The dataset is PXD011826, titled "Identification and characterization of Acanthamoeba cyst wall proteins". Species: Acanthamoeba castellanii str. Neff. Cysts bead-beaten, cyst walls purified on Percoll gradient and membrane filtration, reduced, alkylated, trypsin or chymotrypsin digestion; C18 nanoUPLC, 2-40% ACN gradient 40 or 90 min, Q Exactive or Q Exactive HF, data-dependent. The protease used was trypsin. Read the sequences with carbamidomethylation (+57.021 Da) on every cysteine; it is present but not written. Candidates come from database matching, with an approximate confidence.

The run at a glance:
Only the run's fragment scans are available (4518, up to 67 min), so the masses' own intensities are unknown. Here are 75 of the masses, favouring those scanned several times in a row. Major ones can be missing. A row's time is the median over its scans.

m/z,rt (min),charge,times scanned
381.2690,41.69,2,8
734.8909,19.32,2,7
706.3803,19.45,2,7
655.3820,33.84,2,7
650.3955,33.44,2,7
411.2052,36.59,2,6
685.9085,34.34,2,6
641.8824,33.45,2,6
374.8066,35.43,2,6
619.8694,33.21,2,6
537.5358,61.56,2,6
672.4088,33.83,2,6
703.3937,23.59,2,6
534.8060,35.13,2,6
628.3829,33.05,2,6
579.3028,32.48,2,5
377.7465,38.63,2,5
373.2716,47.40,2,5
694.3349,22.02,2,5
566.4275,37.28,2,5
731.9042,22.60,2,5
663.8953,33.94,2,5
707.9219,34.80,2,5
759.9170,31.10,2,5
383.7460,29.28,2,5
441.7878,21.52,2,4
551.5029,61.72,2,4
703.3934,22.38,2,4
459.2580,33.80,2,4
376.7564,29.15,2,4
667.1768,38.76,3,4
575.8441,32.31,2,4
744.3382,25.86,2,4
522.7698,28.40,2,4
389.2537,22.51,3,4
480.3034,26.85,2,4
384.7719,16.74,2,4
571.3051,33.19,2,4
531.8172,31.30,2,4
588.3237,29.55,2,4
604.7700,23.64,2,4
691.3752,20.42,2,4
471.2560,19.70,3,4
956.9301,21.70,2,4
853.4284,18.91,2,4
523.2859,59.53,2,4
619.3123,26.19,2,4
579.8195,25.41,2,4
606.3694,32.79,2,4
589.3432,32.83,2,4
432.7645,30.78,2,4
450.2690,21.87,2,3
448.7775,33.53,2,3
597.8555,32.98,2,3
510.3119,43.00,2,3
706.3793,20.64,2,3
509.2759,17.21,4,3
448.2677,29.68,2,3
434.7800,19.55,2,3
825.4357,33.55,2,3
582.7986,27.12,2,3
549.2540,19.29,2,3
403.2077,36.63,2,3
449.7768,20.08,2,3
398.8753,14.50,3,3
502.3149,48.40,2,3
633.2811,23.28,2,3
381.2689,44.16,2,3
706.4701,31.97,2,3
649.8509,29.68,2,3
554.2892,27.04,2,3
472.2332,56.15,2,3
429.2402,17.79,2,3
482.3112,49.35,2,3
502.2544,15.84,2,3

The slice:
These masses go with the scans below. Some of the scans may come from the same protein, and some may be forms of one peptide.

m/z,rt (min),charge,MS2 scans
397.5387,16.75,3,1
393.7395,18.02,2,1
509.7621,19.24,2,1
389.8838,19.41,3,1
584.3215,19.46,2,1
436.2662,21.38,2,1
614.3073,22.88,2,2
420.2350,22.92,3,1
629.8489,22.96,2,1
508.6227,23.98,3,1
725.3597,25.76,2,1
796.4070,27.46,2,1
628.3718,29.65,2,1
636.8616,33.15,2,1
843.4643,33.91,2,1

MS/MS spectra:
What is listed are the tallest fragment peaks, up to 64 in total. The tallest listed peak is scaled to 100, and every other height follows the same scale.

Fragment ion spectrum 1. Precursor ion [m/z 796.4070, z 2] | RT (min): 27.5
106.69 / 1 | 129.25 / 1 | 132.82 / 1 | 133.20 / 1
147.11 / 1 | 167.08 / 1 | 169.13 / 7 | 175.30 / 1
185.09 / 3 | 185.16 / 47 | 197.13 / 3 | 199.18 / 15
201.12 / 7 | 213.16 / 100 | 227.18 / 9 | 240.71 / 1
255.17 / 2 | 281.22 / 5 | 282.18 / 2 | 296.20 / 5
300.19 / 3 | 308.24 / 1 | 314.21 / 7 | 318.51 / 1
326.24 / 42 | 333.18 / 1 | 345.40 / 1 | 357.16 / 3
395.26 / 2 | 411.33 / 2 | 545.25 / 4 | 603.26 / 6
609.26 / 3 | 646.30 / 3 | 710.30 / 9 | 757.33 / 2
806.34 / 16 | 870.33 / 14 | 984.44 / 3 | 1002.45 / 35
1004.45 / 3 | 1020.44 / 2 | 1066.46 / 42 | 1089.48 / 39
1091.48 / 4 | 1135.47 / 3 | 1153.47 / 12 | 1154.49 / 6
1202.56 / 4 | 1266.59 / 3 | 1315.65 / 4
Sequence: IVLISPVCTM(ox)EGEK, probability 99%
Source protein: protein-synthesizing GTPase (ACA1_385380, L8H955)
Peak identities:
  147.11 y1
  333.18 y3
  609.26 y5
  710.30 y6
  870.33 y7
  1066.46 y9
  1153.47 y10
  1266.59 y11
  213.16 b2
  326.24 b3
  646.30 y6-CH4SO
  806.34 y7-CH4SO
  1002.45 y9-CH4SO
  1089.48 y10-CH4SO
  1135.47 y10-H2O
  1315.65 y12-CH4SO
  308.24 b3-H2O
  185.16 a2
  167.08 internal-SP-H2O
  169.13 internal-PV-CO
  185.09 internal-SP
  197.13 internal-PV
  199.18 internal-LI-CO
  201.12 internal-IS
  227.18 internal-LI
  296.20 internal-LIS-H2O
  314.21 internal-LIS
  357.16 internal-PVC

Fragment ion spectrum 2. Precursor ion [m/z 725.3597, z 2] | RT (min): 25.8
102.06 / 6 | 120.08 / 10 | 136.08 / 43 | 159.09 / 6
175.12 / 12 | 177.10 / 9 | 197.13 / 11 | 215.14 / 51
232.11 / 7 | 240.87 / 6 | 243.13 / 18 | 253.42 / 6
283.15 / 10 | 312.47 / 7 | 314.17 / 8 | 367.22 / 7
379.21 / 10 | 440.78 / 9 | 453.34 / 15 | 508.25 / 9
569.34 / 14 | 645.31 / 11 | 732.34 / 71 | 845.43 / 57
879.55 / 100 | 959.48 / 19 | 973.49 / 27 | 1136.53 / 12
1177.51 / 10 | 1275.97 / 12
Sequence: ELAYQISHEFGR, probability 99%
Source protein: RNA helicase (ACA1_349660, L8GJC9)
Peak identities:
  175.12 y1
  379.21 y3
  508.25 y4
  645.31 y5
  732.34 y6
  845.43 y7
  973.49 y8
  243.13 b2
  314.17 b3
  102.06 a1
  215.14 a2
  120.08 imm F
  136.08 imm Y

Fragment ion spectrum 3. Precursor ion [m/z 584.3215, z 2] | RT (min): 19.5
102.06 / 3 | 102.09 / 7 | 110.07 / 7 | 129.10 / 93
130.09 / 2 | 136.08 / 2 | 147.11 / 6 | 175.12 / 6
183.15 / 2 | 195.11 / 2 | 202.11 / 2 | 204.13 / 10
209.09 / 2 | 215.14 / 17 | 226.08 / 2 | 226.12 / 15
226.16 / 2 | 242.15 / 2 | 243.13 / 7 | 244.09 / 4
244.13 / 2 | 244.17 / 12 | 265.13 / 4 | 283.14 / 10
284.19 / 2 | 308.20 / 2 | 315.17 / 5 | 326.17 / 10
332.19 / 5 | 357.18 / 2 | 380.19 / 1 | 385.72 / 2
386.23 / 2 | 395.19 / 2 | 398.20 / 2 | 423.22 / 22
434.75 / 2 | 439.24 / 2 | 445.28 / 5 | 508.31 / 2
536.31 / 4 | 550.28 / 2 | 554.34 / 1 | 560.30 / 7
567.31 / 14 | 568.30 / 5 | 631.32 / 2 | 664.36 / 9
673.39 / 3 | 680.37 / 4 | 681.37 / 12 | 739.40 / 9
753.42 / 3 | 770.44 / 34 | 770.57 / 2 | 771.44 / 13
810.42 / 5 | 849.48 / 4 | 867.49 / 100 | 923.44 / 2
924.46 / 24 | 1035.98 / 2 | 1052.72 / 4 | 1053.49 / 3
Sequence: GDKPPLDLQGK, probability 99%
Source protein: Phosphoribosyltransferase (ACA1_162000, L8GYJ4)
Peak identities:
  147.11 y1
  204.13 y2
  332.19 y3
  445.28 y4
  560.30 y5
  673.39 y6
  770.44 y7
  385.72 y7^2
  867.49 y8
  398.20 b4
  129.10 y1-H2O
  130.09 y1-NH3
  315.17 y3-NH3
  753.42 y7-NH3
  849.48 y8-H2O
  283.14 b3-H2O
  380.19 b4-H2O
  308.20 internal-PPL
  326.17 internal-PLD
  357.18 internal-DLQ
  423.22 internal-PPLD
  536.31 internal-PPLDL
  664.36 internal-PPLDLQ

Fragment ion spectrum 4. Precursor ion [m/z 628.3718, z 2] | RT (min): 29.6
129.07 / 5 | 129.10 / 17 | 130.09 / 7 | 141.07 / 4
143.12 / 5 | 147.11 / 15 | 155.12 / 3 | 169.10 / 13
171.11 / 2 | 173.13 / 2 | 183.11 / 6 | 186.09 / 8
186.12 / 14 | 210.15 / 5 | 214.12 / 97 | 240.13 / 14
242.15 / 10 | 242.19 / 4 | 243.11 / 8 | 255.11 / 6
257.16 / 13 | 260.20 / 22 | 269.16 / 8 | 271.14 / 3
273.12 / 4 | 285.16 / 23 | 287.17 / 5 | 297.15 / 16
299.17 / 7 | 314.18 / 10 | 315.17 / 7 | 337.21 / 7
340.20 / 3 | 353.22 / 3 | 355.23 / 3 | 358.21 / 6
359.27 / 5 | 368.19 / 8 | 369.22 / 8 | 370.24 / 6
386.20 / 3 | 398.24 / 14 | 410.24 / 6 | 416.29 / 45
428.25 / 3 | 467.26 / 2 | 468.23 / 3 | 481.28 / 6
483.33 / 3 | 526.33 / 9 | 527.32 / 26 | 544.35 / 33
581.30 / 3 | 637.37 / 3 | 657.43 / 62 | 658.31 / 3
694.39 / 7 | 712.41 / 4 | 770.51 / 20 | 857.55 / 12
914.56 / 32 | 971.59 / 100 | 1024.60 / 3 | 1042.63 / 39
Sequence: GGVAGGSIIQGVLK, probability 99%
Source protein: protein-synthesizing GTPase (ACA1_385380, L8H955)
Peak identities:
  147.11 y1
  260.20 y2
  359.27 y3
  416.29 y4
  544.35 y5
  657.43 y6
  857.55 y8
  914.56 y9
  971.59 y10
  1042.63 y11
  214.12 b3
  285.16 b4
  712.41 b9
  129.10 y1-H2O
  130.09 y1-NH3
  242.19 y2-H2O
  527.32 y5-NH3
  581.30 b8-H2O
  694.39 b9-H2O
  186.12 a3
  257.16 a4
  129.07 internal-AG
  143.12 internal-VA-CO
  171.11 internal-VA
  186.09 internal-QG
  242.15 internal-IQ
  273.12 internal-AGGS
  299.17 internal-IQG
  315.17 internal-GGSI
  398.24 internal-IQGV

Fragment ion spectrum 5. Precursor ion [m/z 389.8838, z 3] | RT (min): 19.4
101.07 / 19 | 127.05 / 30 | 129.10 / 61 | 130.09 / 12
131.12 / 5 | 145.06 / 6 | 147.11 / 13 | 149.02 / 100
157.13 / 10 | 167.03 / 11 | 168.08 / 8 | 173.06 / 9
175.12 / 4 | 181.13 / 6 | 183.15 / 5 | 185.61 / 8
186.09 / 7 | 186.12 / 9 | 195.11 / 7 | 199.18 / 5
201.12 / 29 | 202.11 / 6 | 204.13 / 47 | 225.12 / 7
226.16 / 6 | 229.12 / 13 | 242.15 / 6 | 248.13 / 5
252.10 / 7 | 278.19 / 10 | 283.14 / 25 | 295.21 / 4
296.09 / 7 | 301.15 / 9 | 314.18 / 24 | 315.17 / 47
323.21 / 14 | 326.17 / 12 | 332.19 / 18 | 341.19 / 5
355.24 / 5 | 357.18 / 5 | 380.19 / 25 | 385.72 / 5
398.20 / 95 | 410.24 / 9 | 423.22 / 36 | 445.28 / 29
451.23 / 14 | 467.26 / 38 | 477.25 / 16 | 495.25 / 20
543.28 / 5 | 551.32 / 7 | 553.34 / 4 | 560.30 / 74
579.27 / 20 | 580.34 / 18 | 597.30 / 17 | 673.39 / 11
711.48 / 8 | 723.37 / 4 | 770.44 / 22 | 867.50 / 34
The same neutral mass as scan 3, at another charge and at about the same time. Shared peaks include that scan's y2, y3, y4, y5, y6, y7, y7^2 and y8.
Sequence: GDKPPLDLQGK, probability 99%
Source protein: Phosphoribosyltransferase (ACA1_162000, L8GYJ4)
Peak identities:
  147.11 y1
  204.13 y2
  332.19 y3
  445.28 y4
  560.30 y5
  673.39 y6
  770.44 y7
  385.72 y7^2
  867.50 y8
  173.06 b2
  301.15 b3
  398.20 b4
  495.25 b5
  248.13 b5^2
  723.37 b7
  129.10 y1-H2O
  130.09 y1-NH3
  186.12 y2-H2O
  314.18 y3-H2O
  315.17 y3-NH3
  543.28 y5-NH3
  283.14 b3-H2O
  380.19 b4-H2O
  477.25 b5-H2O
  145.06 a2
  467.26 a5
  186.09 internal-QG
  195.11 internal-PP
  201.12 internal-LD-CO
  226.16 internal-KP
  229.12 internal-LD
  242.15 internal-LQ
  323.21 internal-KPP
  326.17 internal-PLD
  357.18 internal-DLQ
  423.22 internal-PPLD
  101.07 imm Q

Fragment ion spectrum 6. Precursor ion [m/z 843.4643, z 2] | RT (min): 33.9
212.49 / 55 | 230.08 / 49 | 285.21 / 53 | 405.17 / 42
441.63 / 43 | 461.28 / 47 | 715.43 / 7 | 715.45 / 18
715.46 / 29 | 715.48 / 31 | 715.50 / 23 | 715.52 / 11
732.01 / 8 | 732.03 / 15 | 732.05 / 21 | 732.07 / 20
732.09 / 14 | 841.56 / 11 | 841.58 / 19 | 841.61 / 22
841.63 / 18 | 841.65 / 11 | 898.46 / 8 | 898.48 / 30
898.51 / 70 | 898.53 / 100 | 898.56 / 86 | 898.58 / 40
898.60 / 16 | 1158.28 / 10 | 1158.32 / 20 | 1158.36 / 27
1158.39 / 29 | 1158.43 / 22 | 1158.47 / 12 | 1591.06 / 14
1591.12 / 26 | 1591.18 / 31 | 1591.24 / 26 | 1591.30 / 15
Sequence: NDLQFAVPGGLIGVGTK, probability 60%
Source protein: protein-synthesizing GTPase (ACA1_385380, L8H955), if the peptide is right
Peak identities:
  461.28 y5
  898.53 y10
  230.08 b2

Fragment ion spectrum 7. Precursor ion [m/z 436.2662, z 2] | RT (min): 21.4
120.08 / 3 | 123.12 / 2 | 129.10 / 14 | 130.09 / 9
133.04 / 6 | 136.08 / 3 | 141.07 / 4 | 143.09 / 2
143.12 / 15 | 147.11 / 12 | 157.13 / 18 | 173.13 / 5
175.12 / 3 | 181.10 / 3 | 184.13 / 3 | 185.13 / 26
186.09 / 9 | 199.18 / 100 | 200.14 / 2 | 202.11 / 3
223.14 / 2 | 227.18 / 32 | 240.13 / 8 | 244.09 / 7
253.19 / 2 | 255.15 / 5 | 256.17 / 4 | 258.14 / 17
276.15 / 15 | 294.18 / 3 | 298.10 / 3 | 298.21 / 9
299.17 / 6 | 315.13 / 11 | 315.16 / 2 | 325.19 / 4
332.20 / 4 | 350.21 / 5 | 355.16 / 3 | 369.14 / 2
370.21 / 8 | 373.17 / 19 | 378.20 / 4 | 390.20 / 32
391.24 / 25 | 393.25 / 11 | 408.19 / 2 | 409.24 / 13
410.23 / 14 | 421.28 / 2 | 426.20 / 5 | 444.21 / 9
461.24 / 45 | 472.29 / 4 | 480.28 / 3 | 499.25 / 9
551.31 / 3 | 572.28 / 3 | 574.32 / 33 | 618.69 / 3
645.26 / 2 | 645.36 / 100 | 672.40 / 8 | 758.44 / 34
Sequence: ILALANEK, probability 99%
Source protein: RNA helicase (ACA1_349660, L8GJC9)
Peak identities:
  147.11 y1
  276.15 y2
  390.20 y3
  461.24 y4
  574.32 y5
  645.36 y6
  758.44 y7
  227.18 b2
  298.21 b3
  129.10 y1-H2O
  130.09 y1-NH3
  258.14 y2-H2O
  373.17 y3-NH3
  444.21 y4-NH3
  199.18 a2
  157.13 internal-LA-CO
  185.13 internal-LA
  186.09 internal-AN
  244.09 internal-NE
  256.17 internal-ALA
  299.17 internal-LAN
  315.13 internal-ANE
  370.21 internal-ALAN

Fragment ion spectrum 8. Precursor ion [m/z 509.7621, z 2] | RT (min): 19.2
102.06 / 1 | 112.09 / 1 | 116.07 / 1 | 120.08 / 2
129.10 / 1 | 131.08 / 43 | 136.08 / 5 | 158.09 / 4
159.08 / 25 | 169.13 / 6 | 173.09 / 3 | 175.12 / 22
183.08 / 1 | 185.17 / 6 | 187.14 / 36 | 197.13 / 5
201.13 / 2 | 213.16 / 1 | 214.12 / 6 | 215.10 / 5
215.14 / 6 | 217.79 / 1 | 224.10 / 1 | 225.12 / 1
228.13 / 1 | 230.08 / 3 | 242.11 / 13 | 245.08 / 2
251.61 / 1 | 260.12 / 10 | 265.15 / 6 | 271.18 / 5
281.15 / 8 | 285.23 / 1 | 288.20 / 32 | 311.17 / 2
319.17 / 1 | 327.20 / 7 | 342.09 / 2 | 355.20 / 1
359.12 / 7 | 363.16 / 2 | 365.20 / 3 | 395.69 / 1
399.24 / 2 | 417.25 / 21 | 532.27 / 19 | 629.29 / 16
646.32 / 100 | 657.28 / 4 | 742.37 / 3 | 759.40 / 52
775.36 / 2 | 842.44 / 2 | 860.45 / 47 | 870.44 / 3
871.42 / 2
Sequence: SATLNDEIR, probability 99%
Source protein: RNA helicase (ACA1_349660, L8GJC9)
Peak identities:
  175.12 y1
  288.20 y2
  417.25 y3
  532.27 y4
  646.32 y5
  759.40 y6
  860.45 y7
  159.08 b2
  260.12 b3
  158.09 y1-NH3
  271.18 y2-NH3
  399.24 y3-H2O
  629.29 y5-NH3
  742.37 y6-NH3
  842.44 y7-H2O
  242.11 b3-H2O
  355.20 b4-H2O
  131.08 a2
  173.09 internal-AT
  187.14 internal-TL-CO
  197.13 internal-TL-H2O
  215.14 internal-TL
  228.13 internal-LN
  230.08 internal-ND
  245.08 internal-DE
  359.12 internal-NDE
  102.06 imm E
  112.09 imm R-NH3

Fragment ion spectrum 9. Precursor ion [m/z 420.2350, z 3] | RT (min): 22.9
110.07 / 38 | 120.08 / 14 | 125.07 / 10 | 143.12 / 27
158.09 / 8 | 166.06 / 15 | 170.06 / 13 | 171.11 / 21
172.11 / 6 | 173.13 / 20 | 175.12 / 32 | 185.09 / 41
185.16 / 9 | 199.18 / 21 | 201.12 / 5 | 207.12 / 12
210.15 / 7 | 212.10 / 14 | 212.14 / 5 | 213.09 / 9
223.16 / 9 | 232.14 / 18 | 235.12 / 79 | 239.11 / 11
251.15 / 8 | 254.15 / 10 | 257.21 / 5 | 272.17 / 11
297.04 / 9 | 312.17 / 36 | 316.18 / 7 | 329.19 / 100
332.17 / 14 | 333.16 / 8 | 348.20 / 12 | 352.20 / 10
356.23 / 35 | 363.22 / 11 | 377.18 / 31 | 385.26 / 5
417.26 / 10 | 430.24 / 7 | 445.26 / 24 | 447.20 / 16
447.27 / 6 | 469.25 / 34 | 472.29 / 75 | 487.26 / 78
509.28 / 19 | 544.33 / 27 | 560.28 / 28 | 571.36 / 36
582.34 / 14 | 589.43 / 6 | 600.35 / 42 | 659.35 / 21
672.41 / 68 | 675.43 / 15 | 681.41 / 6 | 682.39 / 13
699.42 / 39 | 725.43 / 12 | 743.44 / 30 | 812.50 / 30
Sequence: DPPHIVIGTPGR, probability 99%
Source protein: RNA helicase (ACA1_349660, L8GJC9)
Peak identities:
  175.12 y1
  232.14 y2
  329.19 y3
  430.24 y4
  487.26 y5
  600.35 y6
  699.42 y7
  812.50 y8
  213.09 b2
  447.20 b4
  560.28 b5
  659.35 b6
  158.09 y1-NH3
  312.17 y3-NH3
  469.25 y5-H2O
  582.34 y6-H2O
  681.41 y7-H2O
  682.39 y7-NH3
  185.09 a2
  143.12 internal-IG-CO
  171.11 internal-IG
  207.12 internal-PH-CO
  223.16 internal-HI-CO
  235.12 internal-PH
  251.15 internal-HI
  332.17 internal-PPH
  348.20 internal-PHI
  445.26 internal-PPHI
  544.33 internal-PPHIV
  110.07 imm H

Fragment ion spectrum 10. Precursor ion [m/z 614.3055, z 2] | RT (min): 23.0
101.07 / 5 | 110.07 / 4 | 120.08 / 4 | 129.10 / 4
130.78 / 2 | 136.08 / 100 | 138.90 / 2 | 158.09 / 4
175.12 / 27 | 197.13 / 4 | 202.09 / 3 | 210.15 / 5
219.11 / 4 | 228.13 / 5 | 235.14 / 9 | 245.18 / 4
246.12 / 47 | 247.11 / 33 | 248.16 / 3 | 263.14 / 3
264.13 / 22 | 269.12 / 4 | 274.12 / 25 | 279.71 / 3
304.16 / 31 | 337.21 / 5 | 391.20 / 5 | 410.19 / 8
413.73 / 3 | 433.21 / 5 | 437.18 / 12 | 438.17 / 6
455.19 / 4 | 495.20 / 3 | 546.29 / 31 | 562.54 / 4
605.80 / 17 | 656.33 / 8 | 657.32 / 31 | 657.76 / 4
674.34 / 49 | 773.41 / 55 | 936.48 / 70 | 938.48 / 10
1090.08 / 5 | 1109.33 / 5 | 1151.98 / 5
Sequence: QYYVQLEER, probability 99%
Source protein: RNA helicase (ACA1_349660, L8GJC9)
Peak identities:
  175.12 y1
  304.16 y2
  433.21 y3
  546.29 y4
  674.34 y5
  773.41 y6
  936.48 y7
  455.19 b3
  158.09 y1-NH3
  656.33 y5-H2O
  657.32 y5-NH3
  274.12 b2-H2O
  437.18 b3-H2O
  438.17 b3-NH3
  101.07 a1
  264.13 a2
  605.80 parent-NH3^2
  228.13 internal-VQ
  235.14 internal-YV-CO
  263.14 internal-YV
  391.20 internal-YVQ
  136.08 imm Y

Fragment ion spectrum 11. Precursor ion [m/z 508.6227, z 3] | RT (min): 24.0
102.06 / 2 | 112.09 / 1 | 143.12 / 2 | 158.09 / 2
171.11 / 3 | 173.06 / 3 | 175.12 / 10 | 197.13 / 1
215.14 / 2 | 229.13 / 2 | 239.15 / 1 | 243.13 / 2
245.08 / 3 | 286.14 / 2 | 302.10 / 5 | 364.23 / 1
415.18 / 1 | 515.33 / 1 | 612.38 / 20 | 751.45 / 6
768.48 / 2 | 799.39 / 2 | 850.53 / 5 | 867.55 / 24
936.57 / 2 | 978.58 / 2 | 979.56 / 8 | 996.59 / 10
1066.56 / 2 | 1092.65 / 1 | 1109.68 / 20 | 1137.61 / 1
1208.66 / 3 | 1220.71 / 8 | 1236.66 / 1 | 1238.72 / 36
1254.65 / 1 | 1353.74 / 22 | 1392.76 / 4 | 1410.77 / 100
Sequence: IGDEIEVRPGIVAR, probability 99%
Source protein: protein-synthesizing GTPase (ACA1_385380, L8H955)
Peak identities:
  175.12 y1
  515.33 y5
  612.38 y6
  768.48 y7
  867.55 y8
  996.59 y9
  1109.68 y10
  1238.72 y11
  1353.74 y12
  1410.77 y13
  171.11 b2
  286.14 b3
  415.18 b4
  1066.56 b10
  158.09 y1-NH3
  229.13 y2-NH3
  751.45 y7-NH3
  850.53 y8-NH3
  978.58 y9-H2O
  979.56 y9-NH3
  1092.65 y10-NH3
  1220.71 y11-H2O
  1392.76 y13-H2O
  143.12 a2
  173.06 internal-GD
  215.14 internal-EI-CO
  243.13 internal-EI
  245.08 internal-DE
  302.10 internal-GDE
  102.06 imm E
  112.09 imm R-NH3

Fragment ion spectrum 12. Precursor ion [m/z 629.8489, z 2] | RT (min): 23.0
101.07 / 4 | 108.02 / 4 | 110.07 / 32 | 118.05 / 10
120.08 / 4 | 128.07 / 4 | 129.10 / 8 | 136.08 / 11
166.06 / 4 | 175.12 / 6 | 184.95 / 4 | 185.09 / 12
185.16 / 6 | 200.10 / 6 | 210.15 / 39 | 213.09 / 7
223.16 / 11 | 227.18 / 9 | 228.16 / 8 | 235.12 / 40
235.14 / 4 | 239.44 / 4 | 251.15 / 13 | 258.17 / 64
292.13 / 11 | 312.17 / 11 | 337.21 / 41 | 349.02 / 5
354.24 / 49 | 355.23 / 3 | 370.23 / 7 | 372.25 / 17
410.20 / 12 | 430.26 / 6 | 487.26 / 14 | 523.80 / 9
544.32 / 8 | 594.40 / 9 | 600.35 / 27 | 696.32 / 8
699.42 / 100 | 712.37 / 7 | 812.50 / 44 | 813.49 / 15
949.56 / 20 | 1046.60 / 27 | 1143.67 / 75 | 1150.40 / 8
Same neutral mass as scan 9, in a different charge state and at about the same time. Shared peaks include that scan's b2, y1, y5, y6, y7 and y8.
Sequence: DPPHIVIGTPGR, probability 99%
Source protein: RNA helicase (ACA1_349660, L8GJC9)
Peak identities:
  175.12 y1
  487.26 y5
  600.35 y6
  699.42 y7
  812.50 y8
  949.56 y9
  1046.60 y10
  523.80 y10^2
  1143.67 y11
  213.09 b2
  312.17 y3-NH3
  292.13 b3-H2O
  185.09 a2
  223.16 internal-HI-CO
  235.12 internal-PH
  251.15 internal-HI
  544.32 internal-PPHIV
  110.07 imm H

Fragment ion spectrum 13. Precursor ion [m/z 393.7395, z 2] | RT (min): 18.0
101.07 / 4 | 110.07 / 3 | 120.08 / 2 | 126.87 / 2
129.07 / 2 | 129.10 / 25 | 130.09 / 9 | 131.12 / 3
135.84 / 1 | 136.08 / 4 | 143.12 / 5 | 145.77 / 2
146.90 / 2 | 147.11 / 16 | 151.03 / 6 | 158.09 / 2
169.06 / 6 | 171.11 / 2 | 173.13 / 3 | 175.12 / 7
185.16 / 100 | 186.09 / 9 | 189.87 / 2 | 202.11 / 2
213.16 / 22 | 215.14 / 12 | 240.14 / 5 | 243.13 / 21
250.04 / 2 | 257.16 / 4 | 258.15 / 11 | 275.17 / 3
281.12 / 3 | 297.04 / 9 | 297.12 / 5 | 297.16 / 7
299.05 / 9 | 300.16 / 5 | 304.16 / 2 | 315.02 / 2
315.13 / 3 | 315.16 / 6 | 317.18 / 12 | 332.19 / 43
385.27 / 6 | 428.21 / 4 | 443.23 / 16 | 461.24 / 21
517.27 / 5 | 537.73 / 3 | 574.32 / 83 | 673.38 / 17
Sequence: LVLEGQK, probability 95%
Source protein: Hsp20/alpha crystallin superfamily protein (ACA1_390590, L8GQ10)
Peak identities:
  147.11 y1
  275.17 y2
  332.19 y3
  461.24 y4
  574.32 y5
  673.38 y6
  213.16 b2
  129.10 y1-H2O
  130.09 y1-NH3
  257.16 y2-H2O
  258.15 y2-NH3
  315.16 y3-NH3
  443.23 y4-H2O
  185.16 a2
  158.09 internal-GQ-CO
  186.09 internal-GQ
  215.14 internal-LE-CO
  243.13 internal-LE
  297.12 internal-EGQ-H2O
  300.16 internal-LEG
  315.13 internal-EGQ
  428.21 internal-LEGQ
  101.07 imm Q

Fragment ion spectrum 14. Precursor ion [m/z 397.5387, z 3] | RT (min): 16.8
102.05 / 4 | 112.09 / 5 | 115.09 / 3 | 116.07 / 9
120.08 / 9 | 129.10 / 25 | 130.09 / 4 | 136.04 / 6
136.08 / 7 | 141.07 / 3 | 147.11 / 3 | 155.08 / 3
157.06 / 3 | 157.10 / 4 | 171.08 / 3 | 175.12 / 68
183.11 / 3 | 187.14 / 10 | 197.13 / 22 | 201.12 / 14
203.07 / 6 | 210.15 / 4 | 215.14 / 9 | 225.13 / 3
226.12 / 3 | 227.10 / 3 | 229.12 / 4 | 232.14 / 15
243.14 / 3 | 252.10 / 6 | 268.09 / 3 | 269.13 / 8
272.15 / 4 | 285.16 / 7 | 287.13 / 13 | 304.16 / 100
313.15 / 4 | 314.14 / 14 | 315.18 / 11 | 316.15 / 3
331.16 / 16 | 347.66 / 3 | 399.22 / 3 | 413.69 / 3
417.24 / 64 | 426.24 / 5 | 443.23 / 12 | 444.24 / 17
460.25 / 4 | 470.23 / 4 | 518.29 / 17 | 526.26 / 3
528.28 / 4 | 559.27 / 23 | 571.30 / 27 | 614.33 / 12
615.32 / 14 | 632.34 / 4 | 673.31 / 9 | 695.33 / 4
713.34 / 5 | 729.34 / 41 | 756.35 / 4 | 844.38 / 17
Sequence: KSDLDNTIER, probability 99%
Source protein: Phosphoribosyltransferase (ACA1_162000, L8GYJ4)
Peak identities:
  175.12 y1
  304.16 y2
  417.24 y3
  518.29 y4
  632.34 y5
  331.16 b3
  444.24 b4
  559.27 b5
  673.31 b6
  287.13 y2-NH3
  614.33 y5-H2O
  615.32 y5-NH3
  729.34 y6-H2O
  313.15 b3-H2O
  314.14 b3-NH3
  426.24 b4-H2O
  756.35 b7-H2O
  187.14 internal-TI-CO
  197.13 internal-TI-H2O
  201.12 internal-DL-CO
  203.07 internal-SD
  215.14 internal-TI
  229.12 internal-DL
  243.14 internal-IE
  316.15 internal-SDL
  102.05 imm E
  112.09 imm R-NH3

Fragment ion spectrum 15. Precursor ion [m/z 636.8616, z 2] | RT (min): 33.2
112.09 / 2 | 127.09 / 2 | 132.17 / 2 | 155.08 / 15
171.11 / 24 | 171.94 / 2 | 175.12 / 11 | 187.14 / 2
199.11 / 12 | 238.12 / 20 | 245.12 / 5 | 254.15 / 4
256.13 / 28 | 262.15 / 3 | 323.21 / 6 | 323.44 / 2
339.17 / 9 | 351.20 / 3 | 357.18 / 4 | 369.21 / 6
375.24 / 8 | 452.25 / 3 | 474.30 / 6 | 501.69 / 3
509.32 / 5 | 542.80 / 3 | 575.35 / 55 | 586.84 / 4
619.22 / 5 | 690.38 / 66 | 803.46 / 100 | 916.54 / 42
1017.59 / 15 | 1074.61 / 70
Sequence: TPGTLLDTVLSR, probability 99%
Source protein: Uncharacterized protein (ACA1_131600, L8GMG8)
Peak identities:
  175.12 y1
  262.15 y2
  375.24 y3
  474.30 y4
  575.35 y5
  690.38 y6
  803.46 y7
  916.54 y8
  1017.59 y9
  1074.61 y10
  199.11 b2
  256.13 b3
  357.18 b4
  245.12 y2-NH3
  238.12 b3-H2O
  339.17 b4-H2O
  452.25 b5-H2O
  171.11 a2
  127.09 internal-PG-CO
  155.08 internal-PG
  369.21 internal-PGTL
  112.09 imm R-NH3

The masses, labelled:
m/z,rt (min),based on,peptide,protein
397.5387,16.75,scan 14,KSDLDNTIER,Phosphoribosyltransferase (L8GYJ4)
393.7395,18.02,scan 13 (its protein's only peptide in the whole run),LVLEGQK,Hsp20/alpha crystallin superfamily protein (L8GQ10) (rests on one peptide)
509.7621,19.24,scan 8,SATLNDEIR,RNA helicase (L8GJC9)
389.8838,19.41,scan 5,GDKPPLDLQGK,Phosphoribosyltransferase (L8GYJ4)
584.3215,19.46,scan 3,GDKPPLDLQGK,Phosphoribosyltransferase (L8GYJ4)
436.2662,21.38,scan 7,ILALANEK,RNA helicase (L8GJC9)
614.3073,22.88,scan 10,QYYVQLEER,RNA helicase (L8GJC9)
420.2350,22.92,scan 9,DPPHIVIGTPGR,RNA helicase (L8GJC9)
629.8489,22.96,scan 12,DPPHIVIGTPGR,RNA helicase (L8GJC9)
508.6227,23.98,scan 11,IGDEIEVRPGIVAR,protein-synthesizing GTPase (L8H955)
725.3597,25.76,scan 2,ELAYQISHEFGR,RNA helicase (L8GJC9)
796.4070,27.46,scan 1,IVLISPVCTM(ox)EGEK,protein-synthesizing GTPase (L8H955)
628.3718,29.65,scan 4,GGVAGGSIIQGVLK,protein-synthesizing GTPase (L8H955)
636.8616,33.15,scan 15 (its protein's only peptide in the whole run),TPGTLLDTVLSR,Uncharacterized protein (L8GMG8) (rests on one peptide)
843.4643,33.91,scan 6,NDLQFAVPGGLIGVGTK (uncertain),"protein-synthesizing GTPase (L8H955), if the peptide is right"

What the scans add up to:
- Scans 1, 4 and 11: 3 peptides of protein-synthesizing GTPase (ACA1_385380, L8H955). These scans cover residues 287-314 and 438-451 of its 488 residues. Scan 6 may belong here too.
- Scans 2, 7, 8, 9, 10 and 12: 5 peptides of RNA helicase (ACA1_349660, L8GJC9). These scans cover residues 126-137, 166-185, 230-238 and 266-274 of its 464 residues.
- Scans 3, 5 and 14: 2 peptides of Phosphoribosyltransferase (ACA1_162000, L8GYJ4). These scans cover residues 39-48 and 62-72 of its 184 residues.